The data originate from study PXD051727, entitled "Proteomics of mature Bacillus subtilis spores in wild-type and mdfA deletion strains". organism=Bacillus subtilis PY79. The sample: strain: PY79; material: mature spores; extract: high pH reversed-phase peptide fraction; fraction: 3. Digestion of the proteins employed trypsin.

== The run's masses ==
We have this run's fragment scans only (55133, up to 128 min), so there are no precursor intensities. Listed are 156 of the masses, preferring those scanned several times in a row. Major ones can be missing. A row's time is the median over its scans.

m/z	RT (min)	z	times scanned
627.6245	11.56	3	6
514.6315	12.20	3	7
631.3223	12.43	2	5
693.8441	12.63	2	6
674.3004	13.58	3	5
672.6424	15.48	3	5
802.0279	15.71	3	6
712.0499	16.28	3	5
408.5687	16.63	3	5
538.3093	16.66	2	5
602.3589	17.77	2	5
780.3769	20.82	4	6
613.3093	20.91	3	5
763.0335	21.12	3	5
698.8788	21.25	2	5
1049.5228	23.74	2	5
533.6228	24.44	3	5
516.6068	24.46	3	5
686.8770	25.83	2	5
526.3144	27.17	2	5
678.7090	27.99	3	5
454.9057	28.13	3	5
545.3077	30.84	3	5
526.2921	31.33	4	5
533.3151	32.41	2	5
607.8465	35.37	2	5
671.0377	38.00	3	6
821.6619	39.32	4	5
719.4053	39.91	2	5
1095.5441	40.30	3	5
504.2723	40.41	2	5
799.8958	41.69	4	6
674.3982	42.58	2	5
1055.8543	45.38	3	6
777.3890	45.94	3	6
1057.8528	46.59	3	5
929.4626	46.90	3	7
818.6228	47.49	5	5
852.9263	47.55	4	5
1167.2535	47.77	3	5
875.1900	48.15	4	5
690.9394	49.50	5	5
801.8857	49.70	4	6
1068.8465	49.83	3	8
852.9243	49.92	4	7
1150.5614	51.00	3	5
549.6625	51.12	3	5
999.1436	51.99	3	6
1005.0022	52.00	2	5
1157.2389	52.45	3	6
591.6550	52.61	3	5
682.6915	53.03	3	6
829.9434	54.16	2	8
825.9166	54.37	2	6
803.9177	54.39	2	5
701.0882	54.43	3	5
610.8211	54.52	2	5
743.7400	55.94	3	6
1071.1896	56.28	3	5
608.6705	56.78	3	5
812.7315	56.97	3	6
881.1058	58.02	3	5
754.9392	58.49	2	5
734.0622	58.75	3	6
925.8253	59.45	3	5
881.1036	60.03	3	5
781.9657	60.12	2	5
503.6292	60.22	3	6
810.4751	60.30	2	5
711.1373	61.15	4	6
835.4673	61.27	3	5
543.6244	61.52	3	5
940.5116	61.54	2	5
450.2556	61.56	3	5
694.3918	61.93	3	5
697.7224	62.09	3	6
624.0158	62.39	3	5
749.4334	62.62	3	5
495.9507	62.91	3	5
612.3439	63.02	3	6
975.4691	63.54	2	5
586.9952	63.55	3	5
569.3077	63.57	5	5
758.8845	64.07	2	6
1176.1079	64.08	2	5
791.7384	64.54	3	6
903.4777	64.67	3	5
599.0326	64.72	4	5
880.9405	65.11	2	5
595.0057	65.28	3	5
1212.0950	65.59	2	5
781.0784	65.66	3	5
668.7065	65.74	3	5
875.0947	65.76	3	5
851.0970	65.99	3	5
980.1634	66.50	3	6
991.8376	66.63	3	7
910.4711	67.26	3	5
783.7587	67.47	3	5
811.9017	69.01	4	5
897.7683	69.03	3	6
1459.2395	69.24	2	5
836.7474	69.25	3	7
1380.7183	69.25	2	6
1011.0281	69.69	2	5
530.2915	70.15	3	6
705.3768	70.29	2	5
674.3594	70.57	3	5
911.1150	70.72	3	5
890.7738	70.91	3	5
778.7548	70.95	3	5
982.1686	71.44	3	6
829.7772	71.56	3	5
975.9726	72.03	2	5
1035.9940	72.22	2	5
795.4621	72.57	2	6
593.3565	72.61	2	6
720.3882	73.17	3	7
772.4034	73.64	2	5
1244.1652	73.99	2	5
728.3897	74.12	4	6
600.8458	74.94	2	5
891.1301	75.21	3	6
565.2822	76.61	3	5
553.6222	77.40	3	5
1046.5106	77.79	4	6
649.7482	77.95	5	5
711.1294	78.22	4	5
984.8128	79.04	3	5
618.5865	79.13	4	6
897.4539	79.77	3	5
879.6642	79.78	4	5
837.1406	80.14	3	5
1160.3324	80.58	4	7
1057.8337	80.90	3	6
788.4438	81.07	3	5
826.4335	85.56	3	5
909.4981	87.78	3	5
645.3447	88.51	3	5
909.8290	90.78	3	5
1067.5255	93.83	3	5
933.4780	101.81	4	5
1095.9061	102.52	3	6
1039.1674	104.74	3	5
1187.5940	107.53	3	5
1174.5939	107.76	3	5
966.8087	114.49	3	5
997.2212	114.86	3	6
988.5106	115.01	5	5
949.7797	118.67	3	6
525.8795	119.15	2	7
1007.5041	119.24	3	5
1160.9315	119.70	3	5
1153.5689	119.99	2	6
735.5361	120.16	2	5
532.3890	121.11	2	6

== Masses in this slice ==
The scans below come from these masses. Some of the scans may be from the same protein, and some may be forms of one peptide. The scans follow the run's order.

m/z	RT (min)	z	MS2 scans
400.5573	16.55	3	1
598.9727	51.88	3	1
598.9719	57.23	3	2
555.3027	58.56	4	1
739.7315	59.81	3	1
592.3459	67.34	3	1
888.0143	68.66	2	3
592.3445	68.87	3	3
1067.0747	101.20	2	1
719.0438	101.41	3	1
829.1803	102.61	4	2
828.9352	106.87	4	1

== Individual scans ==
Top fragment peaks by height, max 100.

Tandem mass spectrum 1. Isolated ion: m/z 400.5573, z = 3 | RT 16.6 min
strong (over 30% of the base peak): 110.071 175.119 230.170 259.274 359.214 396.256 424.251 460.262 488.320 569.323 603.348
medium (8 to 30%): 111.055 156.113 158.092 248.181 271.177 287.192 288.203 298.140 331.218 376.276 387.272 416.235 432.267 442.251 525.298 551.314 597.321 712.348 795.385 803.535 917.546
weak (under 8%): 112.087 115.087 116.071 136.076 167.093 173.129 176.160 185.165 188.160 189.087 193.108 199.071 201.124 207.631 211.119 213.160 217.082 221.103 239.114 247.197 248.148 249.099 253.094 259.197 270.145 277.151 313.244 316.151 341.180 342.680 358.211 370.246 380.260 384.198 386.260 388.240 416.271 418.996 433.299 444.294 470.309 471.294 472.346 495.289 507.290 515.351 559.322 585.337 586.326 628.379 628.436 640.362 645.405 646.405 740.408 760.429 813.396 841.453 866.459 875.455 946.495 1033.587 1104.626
Matched peaks: y1 at 175.119; y2 at 288.203; y3 at 387.272; y4 at 488.320; y5 at 603.348; y6 at 740.408; y7 at 841.453; b1 at 359.214; b2 at 460.262; b3 at 597.321; b4 at 712.348; b5 at 813.396; y1-NH3 at 158.092; y2-NH3 at 271.177; y3-NH3 at 370.246; y4-H2O at 470.309; y4-NH3 at 471.294; y5-H2O at 585.337; y5-NH3 at 586.326; b2-H2O at 442.251; b5-H2O at 795.385; a1 at 331.218; a2 at 432.267; a3 at 569.323; internal TV-CO at 173.129; internal VI-CO at 185.165; internal DT-CO at 189.087; internal DT-H2O at 199.071; internal TV at 201.124; internal TH-CO at 211.119; internal VI at 213.160; internal DT at 217.082; internal TH-H2O at 221.103; internal TH at 239.114; internal HD at 253.094; internal DTV-H2O at 298.140; internal DTV at 316.151; Imm-H at 110.071; Imm-R-NH3 at 112.087; intact tag at 230.170
Possible peptides:
1) [+229.1629]-ETHDTVIR	almost certain, 99%
Source protein: Ornithine aminotransferase (rocD, P38021)
Apparently also in the isolation window: [+229.1629]-GHAADDGTLK[+229.1629]R/4 at m/z 400.48, with b2 at 424.251; b3 at 495.289; y5 at 803.535; y7 at 1033.587; y8 at 1104.626

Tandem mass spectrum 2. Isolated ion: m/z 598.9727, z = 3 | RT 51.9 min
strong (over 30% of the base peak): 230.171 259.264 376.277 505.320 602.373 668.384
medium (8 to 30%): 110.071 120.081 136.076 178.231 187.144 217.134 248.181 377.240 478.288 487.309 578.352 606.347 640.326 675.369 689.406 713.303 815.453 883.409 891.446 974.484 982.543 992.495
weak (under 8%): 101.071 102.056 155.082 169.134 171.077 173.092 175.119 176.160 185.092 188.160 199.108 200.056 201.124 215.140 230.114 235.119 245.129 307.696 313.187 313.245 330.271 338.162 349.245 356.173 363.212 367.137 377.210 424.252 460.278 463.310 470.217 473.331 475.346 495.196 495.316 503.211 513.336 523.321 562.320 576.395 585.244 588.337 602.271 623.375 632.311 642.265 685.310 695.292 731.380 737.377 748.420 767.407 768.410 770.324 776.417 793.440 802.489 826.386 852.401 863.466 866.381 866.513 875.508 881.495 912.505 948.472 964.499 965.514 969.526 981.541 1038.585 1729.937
Matched peaks: y1 at 376.277; y2 at 505.320; y3 at 668.384; y4 at 815.453; y5 at 912.505; y6 at 969.526; b3 at 356.173; b4 at 470.217; b5 at 585.244; b6 at 713.303; b7 at 826.386; b8 at 883.409; y2-H2O at 487.309; b3-H2O at 338.162; b6-H2O at 695.292; b8-NH3 at 866.381; a6 at 685.310; internal HND at 367.137; internal HNDQ at 495.196; Imm-Q at 101.071; Imm-E at 102.056; Imm-H at 110.071; Imm-F at 120.081; Imm-Y at 136.076; intact tag at 230.171
Possible peptides:
1) AFHNDQLGPFYEK[+229.1629]	almost certain, 99%
Source protein: Ornithine aminotransferase (rocD, P38021)

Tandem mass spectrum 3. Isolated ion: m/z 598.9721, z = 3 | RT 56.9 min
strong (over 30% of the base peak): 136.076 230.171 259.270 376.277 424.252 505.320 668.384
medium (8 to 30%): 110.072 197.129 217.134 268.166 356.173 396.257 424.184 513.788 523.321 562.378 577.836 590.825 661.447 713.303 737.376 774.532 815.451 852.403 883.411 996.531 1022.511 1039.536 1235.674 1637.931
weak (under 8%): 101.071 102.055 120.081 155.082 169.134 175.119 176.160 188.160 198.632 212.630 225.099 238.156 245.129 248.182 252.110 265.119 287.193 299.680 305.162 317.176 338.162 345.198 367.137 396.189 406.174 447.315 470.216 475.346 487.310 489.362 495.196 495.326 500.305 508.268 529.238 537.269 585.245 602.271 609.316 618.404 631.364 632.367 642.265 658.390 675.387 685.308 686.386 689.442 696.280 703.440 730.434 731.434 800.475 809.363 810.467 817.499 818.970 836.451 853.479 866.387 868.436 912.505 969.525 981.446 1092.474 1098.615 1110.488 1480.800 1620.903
Same precursor as scan 2, but 5 min later. Shared peaks include scan 2's b6, b8, y1, y2, y3, y4, y5 and y6.
Matched peaks: y1 at 376.277; y2 at 505.320; y3 at 668.384; y4 at 815.451; y5 at 912.505; y6 at 969.525; b3 at 356.173; b4 at 470.216; b5 at 585.245; b6 at 713.303; b8 at 883.411; y2-H2O at 487.310; b3-H2O at 338.162; b6-NH3 at 696.280; b7-NH3 at 809.363; b8-NH3 at 866.387; a6 at 685.308; internal LGP at 268.166; internal HND at 367.137; internal HNDQ at 495.196; Imm-Q at 101.071; Imm-E at 102.055; Imm-H at 110.072; Imm-F at 120.081; Imm-Y at 136.076; intact tag at 230.171
Possible peptides:
1) AFHNDQLGPFYEK[+229.1629]	almost certain, 99%
Source protein: Ornithine aminotransferase (rocD, P38021)

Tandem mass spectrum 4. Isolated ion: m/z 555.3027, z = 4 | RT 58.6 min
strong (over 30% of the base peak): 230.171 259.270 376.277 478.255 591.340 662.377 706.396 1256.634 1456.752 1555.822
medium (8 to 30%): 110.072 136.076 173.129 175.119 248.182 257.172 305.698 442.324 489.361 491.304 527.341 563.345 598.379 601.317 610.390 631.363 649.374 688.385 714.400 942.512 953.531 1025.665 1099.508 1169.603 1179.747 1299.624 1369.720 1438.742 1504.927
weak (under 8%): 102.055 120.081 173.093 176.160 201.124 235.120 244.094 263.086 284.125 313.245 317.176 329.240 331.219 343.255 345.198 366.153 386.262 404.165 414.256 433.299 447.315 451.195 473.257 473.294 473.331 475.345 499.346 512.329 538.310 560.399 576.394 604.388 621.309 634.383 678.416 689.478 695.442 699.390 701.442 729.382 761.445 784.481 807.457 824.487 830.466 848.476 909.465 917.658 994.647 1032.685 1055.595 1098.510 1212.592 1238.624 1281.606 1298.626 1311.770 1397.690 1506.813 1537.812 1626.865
Matched peaks: y1 at 175.119; y3 at 695.442; y4 at 824.487; y5 at 953.531; y7 at 1169.603; y8 at 1256.634; y9 at 1369.720; y10 at 1456.752; y11 at 1555.822; y12 at 1626.865; b1 at 331.219; b2 at 478.255; b3 at 591.340; b4 at 662.377; b5 at 761.445; b6 at 848.476; y3-NH3 at 678.416; y4-NH3 at 807.457; y8-H2O at 1238.624; y10-H2O at 1438.742; y11-H2O at 1537.812; b2-CH4SO at 414.256; b3-CH4SO at 527.341; b4-CH4SO at 598.379; b6-CH4SO at 784.481; b6-H2O at 830.466; a3 at 563.345; a4 at 634.383; Imm-E at 102.055; Imm-Y at 136.076; intact tag at 230.171
Possible peptides:
1) [+229.1629]-TM[+15.9949]LAVSLSSEEEYK[+229.1629]R picked at isotope +1	almost certain, 99%
Source protein: Ornithine aminotransferase (rocD, P38021)

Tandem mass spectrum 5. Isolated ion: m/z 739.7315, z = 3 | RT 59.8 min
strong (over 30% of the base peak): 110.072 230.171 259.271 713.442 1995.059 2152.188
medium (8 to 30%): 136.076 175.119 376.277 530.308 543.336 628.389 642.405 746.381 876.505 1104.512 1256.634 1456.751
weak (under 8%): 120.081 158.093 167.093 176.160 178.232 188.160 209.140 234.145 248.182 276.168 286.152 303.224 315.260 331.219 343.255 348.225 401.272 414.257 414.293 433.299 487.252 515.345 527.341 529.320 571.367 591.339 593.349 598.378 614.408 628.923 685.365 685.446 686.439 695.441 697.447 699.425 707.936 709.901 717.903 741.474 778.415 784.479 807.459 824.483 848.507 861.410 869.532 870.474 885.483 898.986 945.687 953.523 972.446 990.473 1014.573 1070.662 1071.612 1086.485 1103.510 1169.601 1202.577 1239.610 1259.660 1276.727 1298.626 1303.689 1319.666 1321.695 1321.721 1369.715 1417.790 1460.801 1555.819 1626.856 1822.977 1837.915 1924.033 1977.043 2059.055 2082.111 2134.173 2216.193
Matched peaks: y1 at 175.119; y3 at 695.441; y3++ at 348.225; y4 at 824.483; y5 at 953.523; y7 at 1169.601; y8 at 1256.634; y9 at 1369.715; y9++ at 685.365; y10 at 1456.751; y11 at 1555.819; y11++ at 778.415; y12 at 1626.856; y13++ at 870.474; b1 at 331.219; b3 at 591.339; y1-NH3 at 158.093; y4-NH3 at 807.459; y8-NH3 at 1239.610; y14-CH4SO at 1822.977; b2-CH4SO at 414.257; b3-CH4SO at 527.341; b4-CH4SO at 598.378; b5-CH4SO at 697.447; b6-CH4SO at 784.479; a1 at 303.224; Imm-Y at 136.076; intact tag at 230.171
Possible peptides:
1) [+229.1629]-TM[+15.9949]LAVSLSSEEEYK[+229.1629]R	highly likely, 90%
Source protein: Ornithine aminotransferase (rocD, P38021)
Apparently also in the isolation window: [+229.1629]-IAEVAYHVNQDTDNIGAR/3 at m/z 739.05, with b2 at 414.293; y5 at 530.308; b3 at 543.336; b4 at 642.405; b5 at 713.442; y7 at 746.381; y8 at 861.410; b6 at 876.505; y10 at 1103.510; y11 at 1202.577

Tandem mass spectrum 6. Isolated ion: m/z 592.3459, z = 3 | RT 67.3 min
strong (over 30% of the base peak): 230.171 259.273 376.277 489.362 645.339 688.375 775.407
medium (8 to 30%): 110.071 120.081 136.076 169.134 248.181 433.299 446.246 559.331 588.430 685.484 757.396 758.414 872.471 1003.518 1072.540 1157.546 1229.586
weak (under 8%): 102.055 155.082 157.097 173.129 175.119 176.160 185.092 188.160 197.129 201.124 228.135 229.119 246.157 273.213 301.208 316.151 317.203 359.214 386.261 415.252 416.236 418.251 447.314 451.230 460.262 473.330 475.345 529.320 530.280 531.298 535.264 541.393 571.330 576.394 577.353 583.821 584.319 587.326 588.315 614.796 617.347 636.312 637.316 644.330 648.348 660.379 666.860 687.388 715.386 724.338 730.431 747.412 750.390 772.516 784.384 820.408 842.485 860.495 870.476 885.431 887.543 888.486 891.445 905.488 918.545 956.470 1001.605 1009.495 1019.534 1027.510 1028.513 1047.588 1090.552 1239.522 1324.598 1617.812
Matched peaks: y1 at 376.277; y2 at 489.362; y3 at 588.430; y4 at 685.484; y5 at 772.516; y6 at 887.543; b1 at 317.203; b2 at 446.246; b3 at 559.331; b4 at 688.375; b5 at 775.407; b6 at 888.486; b7 at 1003.518; b8 at 1090.552; b5-H2O at 757.396; b6-H2O at 870.476; b8-H2O at 1072.540; a2 at 418.251; a4 at 660.379; a5 at 747.412; a6 at 860.495; internal SID at 316.151; Imm-E at 102.055; intact tag at 230.171
Possible peptides:
1) [+229.1629]-SELESIDSPVIK[+229.1629]	almost certain, 99%
Source protein: Ornithine aminotransferase (rocD, P38021)
Apparently also in the isolation window: [+229.1629]-ETANINFIGNVEAR/3 at m/z 592.99, with y1 at 175.119; y2 at 246.157; b2 at 460.262; b3 at 531.298; y5 at 588.315; b4 at 645.339; y7 at 758.414; b6 at 872.471; y8 at 905.488; b7 at 1019.534

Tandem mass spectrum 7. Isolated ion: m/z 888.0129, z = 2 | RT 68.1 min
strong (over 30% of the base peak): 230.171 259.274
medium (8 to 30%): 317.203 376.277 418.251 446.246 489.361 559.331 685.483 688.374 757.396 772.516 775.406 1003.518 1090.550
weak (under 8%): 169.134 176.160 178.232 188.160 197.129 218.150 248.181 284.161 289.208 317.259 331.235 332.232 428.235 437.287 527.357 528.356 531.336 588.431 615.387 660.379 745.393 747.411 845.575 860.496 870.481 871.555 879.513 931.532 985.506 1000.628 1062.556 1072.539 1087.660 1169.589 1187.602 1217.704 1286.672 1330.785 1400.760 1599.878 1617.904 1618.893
Same neutral mass as scan 6, at another charge. Recurring here: scan 6's b5, b7, b8, y1, y2, y3, y4 and y5.
Matched peaks: y1 at 376.277; y2 at 489.361; y3 at 588.431; y4 at 685.483; y5 at 772.516; y7 at 1000.628; y8 at 1087.660; b1 at 317.203; b2 at 446.246; b3 at 559.331; b4 at 688.374; b5 at 775.406; b7 at 1003.518; b8 at 1090.550; b9 at 1187.602; b10 at 1286.672; b2-H2O at 428.235; b5-H2O at 757.396; b6-H2O at 870.481; b7-H2O at 985.506; b8-H2O at 1072.539; b9-H2O at 1169.589; a1 at 289.208; a2 at 418.251; a3 at 531.336; a4 at 660.379; a5 at 747.411; a8 at 1062.556; internal PV-CO at 169.134; internal PV at 197.129; internal SPV at 284.161; intact tag at 230.171
Possible peptides:
1) [+229.1629]-SELESIDSPVIK[+229.1629]	almost certain, 99%
Source protein: Ornithine aminotransferase (rocD, P38021)

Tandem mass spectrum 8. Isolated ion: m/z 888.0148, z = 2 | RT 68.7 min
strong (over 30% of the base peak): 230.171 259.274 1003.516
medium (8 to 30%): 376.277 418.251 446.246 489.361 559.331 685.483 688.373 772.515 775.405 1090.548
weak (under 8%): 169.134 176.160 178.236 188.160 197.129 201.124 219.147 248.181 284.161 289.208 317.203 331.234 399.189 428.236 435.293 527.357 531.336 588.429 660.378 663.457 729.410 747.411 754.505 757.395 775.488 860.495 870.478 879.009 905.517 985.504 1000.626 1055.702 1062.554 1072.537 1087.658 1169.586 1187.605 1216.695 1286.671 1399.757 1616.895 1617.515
The same neutral mass as scan 6, in a different charge state. The peaks in common include that scan's b5, b7, b8, y1, y2, y3, y4 and y5.
Matched peaks: y1 at 376.277; y2 at 489.361; y3 at 588.429; y4 at 685.483; y5 at 772.515; y7 at 1000.626; y8 at 1087.658; y9 at 1216.695; b1 at 317.203; b2 at 446.246; b3 at 559.331; b4 at 688.373; b5 at 775.405; b7 at 1003.516; b8 at 1090.548; b9 at 1187.605; b10 at 1286.671; b11 at 1399.757; y5-H2O at 754.505; b2-H2O at 428.236; b5-H2O at 757.395; b6-H2O at 870.478; b7-H2O at 985.504; b8-H2O at 1072.537; b9-H2O at 1169.586; a1 at 289.208; a2 at 418.251; a3 at 531.336; a4 at 660.378; a5 at 747.411; a8 at 1062.554; parent-H2O++ at 879.009; internal PV-CO at 169.134; internal PV at 197.129; internal SI at 201.124; internal SPV at 284.161; internal DSPV at 399.189; intact tag at 230.171
Possible peptides:
1) [+229.1629]-SELESIDSPVIK[+229.1629]	almost certain, 99%
Source protein: Ornithine aminotransferase (rocD, P38021)

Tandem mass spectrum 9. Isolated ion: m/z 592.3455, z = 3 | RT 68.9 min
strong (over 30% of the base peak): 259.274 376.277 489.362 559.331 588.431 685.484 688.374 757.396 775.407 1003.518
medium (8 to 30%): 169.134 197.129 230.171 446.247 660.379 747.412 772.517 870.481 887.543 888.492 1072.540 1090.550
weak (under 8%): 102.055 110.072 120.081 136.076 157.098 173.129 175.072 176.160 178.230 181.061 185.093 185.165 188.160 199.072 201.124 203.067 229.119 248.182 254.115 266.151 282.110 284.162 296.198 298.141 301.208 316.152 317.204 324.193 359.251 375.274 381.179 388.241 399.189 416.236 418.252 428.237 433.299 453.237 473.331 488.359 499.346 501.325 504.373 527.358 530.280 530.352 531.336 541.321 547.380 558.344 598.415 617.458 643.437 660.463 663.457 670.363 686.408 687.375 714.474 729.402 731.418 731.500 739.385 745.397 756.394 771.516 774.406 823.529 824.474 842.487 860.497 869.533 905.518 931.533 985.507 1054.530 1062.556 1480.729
Same neutral mass as scan 8, at another charge and at about the same time. Recurring here: that scan's b5, b7, b8, y1, y2, y3, y4 and y5.
Matched peaks: y1 at 376.277; y2 at 489.362; y3 at 588.431; y4 at 685.484; y5 at 772.517; y6 at 887.543; b1 at 317.204; b2 at 446.247; b3 at 559.331; b4 at 688.374; b5 at 775.407; b6 at 888.492; b7 at 1003.518; b8 at 1090.550; y1-NH3 at 359.251; y6-H2O at 869.533; b2-H2O at 428.237; b3-H2O at 541.321; b4-H2O at 670.363; b5-H2O at 757.396; b6-H2O at 870.481; b7-H2O at 985.507; b8-H2O at 1072.540; a2 at 418.252; a3 at 531.336; a4 at 660.379; a5 at 747.412; a6 at 860.497; a8 at 1062.556; internal SP-CO at 157.098; internal PV-CO at 169.134; internal SI-CO at 173.129; internal DS-CO at 175.072; internal SP at 185.093; internal PV at 197.129; internal SI at 201.124; internal DS at 203.067; internal ID at 229.119; internal SPV-H2O at 266.151; internal SPV at 284.162; internal SID-H2O at 298.141; internal SID at 316.152; internal DSPV at 399.189; Imm-E at 102.055; intact tag at 230.171
Possible peptides:
1) [+229.1629]-SELESIDSPVIK[+229.1629]	almost certain, 99%
Source protein: Ornithine aminotransferase (rocD, P38021)

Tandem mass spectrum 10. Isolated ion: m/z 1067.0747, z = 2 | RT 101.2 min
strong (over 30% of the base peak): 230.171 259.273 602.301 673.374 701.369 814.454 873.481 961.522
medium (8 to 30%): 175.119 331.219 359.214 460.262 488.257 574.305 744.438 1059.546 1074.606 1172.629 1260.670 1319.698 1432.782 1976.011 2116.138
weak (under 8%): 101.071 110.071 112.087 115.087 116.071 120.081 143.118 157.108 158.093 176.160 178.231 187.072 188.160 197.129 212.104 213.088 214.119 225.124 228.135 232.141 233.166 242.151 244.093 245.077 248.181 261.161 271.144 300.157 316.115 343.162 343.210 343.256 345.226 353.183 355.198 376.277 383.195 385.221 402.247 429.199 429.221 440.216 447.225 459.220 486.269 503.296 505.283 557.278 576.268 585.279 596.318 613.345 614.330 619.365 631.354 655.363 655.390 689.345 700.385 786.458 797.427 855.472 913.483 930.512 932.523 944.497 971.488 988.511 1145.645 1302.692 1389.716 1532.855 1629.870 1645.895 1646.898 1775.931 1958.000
Matched peaks: y1 at 175.119; y2 at 232.141; y3 at 345.226; y4 at 402.247; y5 at 503.296; y6 at 631.354; y7 at 744.438; y8 at 873.481; y9 at 988.511; y10 at 1059.546; y11 at 1172.629; y12 at 1319.698; y13 at 1432.782; y15 at 1645.895; b1 at 359.214; b2 at 488.257; b3 at 602.301; b4 at 701.369; b5 at 814.454; b6 at 961.522; b7 at 1074.606; b8 at 1145.645; b9 at 1260.670; b10 at 1389.716; y1-H2O at 157.108; y1-NH3 at 158.093; y4-NH3 at 385.221; y5-NH3 at 486.269; y6-H2O at 613.345; y6-NH3 at 614.330; y8-H2O at 855.472; y9-NH3 at 971.488; b3-NH3 at 585.279; b5-NH3 at 797.427; b6-NH3 at 944.497; a1 at 331.219; a2 at 460.262; a3 at 574.305; a4 at 673.374; a5 at 786.458; internal AD at 187.072; internal NV at 214.119; internal GLG at 228.135; internal LF-CO at 233.166; internal IQ at 242.151; internal EN at 244.093; internal DE at 245.077; internal LF at 261.161; internal IAD at 300.157; internal ADE at 316.115; internal ENV at 343.162; internal IADE at 429.199; internal FIAD at 447.225; Imm-Q at 101.071; Imm-R-NH3 at 112.087; Imm-F at 120.081; intact tag at 230.171
Possible peptides:
1) [+229.1629]-EENVLFIADEIQTGLGR	almost certain, 99%
Source protein: Ornithine aminotransferase (rocD, P38021)

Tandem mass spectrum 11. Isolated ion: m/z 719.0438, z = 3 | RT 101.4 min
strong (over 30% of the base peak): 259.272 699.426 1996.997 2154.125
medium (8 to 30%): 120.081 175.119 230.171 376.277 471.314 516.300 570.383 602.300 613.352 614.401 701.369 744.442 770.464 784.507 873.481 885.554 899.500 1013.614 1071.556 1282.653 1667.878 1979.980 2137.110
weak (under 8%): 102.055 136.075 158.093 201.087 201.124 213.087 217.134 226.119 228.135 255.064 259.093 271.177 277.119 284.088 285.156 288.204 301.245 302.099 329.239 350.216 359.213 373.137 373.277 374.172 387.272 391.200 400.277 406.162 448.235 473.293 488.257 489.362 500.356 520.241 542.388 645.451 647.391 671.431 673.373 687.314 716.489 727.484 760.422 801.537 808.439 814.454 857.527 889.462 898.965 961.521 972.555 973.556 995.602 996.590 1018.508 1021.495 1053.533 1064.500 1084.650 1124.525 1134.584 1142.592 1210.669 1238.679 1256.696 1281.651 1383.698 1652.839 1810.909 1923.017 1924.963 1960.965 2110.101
Relative to scan 10, this peptide measures about 21.97 Da heavier. Shared peaks include that scan's b2, b3, b4, b5, b6, y1, y7 and y8. Shifted by that mass: that scan's b9 to 1282.653, y15 to 1667.878.
Matched peaks: y1 at 175.119; y7 at 744.442; y8 at 873.481; y15 at 1667.878; y16++ at 898.965; b1 at 359.213; b2 at 488.257; b3 at 602.300; b4 at 701.369; b5 at 814.454; b6 at 961.521; b9 at 1282.653; b12 at 1652.839; b14 at 1810.909; y1-NH3 at 158.093; y10-NH3 at 1064.500; a4 at 673.373; Imm-E at 102.055; Imm-F at 120.081; intact tag at 230.171
Possible peptides:
1) [+229.1629]-EENVLFIADEIQTGLGR + a sodium ion in place of a proton (+21.982 Da) (site open)	highly likely, 85%
Source protein: Ornithine aminotransferase (rocD, P38021)

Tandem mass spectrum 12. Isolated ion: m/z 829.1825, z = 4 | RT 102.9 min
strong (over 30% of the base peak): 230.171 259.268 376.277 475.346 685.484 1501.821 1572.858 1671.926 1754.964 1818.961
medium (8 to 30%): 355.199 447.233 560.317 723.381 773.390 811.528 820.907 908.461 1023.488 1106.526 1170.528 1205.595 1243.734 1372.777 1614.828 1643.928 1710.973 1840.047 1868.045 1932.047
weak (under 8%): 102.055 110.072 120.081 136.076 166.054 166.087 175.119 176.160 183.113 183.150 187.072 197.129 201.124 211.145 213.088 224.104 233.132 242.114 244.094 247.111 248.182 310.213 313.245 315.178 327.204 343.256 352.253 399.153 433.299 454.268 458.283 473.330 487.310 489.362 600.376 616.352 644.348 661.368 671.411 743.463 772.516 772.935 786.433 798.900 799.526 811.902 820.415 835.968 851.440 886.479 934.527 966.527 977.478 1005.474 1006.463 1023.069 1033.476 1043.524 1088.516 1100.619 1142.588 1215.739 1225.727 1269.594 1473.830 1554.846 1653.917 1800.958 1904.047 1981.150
Matched peaks: y1 at 376.277; y2 at 475.346; y5 at 743.463; b8 at 1043.524; b9 at 1142.588; Imm-E at 102.055; Imm-F at 120.081; intact tag at 230.171
Possible peptides:
1) [+229.1629]-ELANEGAEVFIFTDIATDGM[+15.9949]LSGPNVK[+229.1629] picked at isotope +1	about even, 50%
Source protein: 1-(5-phosphoribosyl)-5-[(5-phosphoribosylamino)methylideneamino] imidazole-4-carboxamide isomerase (hisA, O35006), if the peptide is right

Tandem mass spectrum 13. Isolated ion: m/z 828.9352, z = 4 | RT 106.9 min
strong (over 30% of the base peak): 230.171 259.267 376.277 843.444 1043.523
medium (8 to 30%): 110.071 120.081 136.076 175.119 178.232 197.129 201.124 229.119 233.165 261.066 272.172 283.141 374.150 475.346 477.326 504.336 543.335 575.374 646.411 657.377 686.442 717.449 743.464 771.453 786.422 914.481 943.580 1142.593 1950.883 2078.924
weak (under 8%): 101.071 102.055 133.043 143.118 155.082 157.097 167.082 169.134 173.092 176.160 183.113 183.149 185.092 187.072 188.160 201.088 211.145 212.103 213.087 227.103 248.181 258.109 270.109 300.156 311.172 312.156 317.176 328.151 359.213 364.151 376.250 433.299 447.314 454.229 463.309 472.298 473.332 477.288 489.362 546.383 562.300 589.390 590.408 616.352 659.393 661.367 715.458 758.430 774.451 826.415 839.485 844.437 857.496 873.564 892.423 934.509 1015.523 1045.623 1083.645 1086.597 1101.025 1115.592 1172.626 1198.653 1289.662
Matched peaks: y1 at 376.277; y2 at 475.346; y3 at 589.390; y4 at 686.442; y5 at 743.464; y7 at 943.580; b1 at 359.213; b2 at 472.298; b3 at 543.335; b4 at 657.377; b5 at 786.422; b6 at 843.444; b7 at 914.481; b8 at 1043.523; b9 at 1142.593; b10 at 1289.662; y9-CH4SO at 1083.645; b6-NH3 at 826.415; a5 at 758.430; a8 at 1015.523; internal EGA at 258.109; internal AEV at 300.156; internal PNV at 311.172; internal FTD at 364.151; Imm-E at 102.055; Imm-F at 120.081; intact tag at 230.171
Possible peptides:
1) [+229.1629]-ELANEGAEVFIFTDIATDGM[+15.9949]LSGPNVK[+229.1629]	almost certain, 99%
Source protein: 1-(5-phosphoribosyl)-5-[(5-phosphoribosylamino)methylideneamino] imidazole-4-carboxamide isomerase (hisA, O35006)

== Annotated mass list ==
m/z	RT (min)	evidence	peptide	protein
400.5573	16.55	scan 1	[+229.1629]-ETHDTVIR	rocD
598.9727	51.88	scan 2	AFHNDQLGPFYEK[+229.1629]	rocD
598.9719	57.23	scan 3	AFHNDQLGPFYEK[+229.1629]	rocD
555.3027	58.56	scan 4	[+229.1629]-TM[+15.9949]LAVSLSSEEEYK[+229.1629]R picked at isotope +1	rocD
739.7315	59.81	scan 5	[+229.1629]-TM[+15.9949]LAVSLSSEEEYK[+229.1629]R	rocD
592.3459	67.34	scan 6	[+229.1629]-SELESIDSPVIK[+229.1629]	rocD
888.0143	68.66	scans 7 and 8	[+229.1629]-SELESIDSPVIK[+229.1629]	rocD
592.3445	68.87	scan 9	[+229.1629]-SELESIDSPVIK[+229.1629]	rocD
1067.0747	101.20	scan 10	[+229.1629]-EENVLFIADEIQTGLGR	rocD
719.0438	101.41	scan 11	[+229.1629]-EENVLFIADEIQTGLGR with a sodium ion in place of a proton (+21.982 Da); the site is not settled	rocD
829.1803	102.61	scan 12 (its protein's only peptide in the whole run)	[+229.1629]-ELANEGAEVFIFTDIATDGM[+15.9949]LSGPNVK[+229.1629] picked at isotope +1 (uncertain)	hisA, if the peptide is right (rests on one peptide)
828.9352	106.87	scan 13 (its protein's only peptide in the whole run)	[+229.1629]-ELANEGAEVFIFTDIATDGM[+15.9949]LSGPNVK[+229.1629]	hisA (rests on one peptide)

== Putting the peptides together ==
- Scans 1, 2, 3, 4, 5, 6, 7, 8, 9, 10 and 11: 5 peptides of Ornithine aminotransferase (rocD, P38021). These scans cover residues 81-93, 148-162, 221-237, 324-335 and 368-375 of its 401 residues.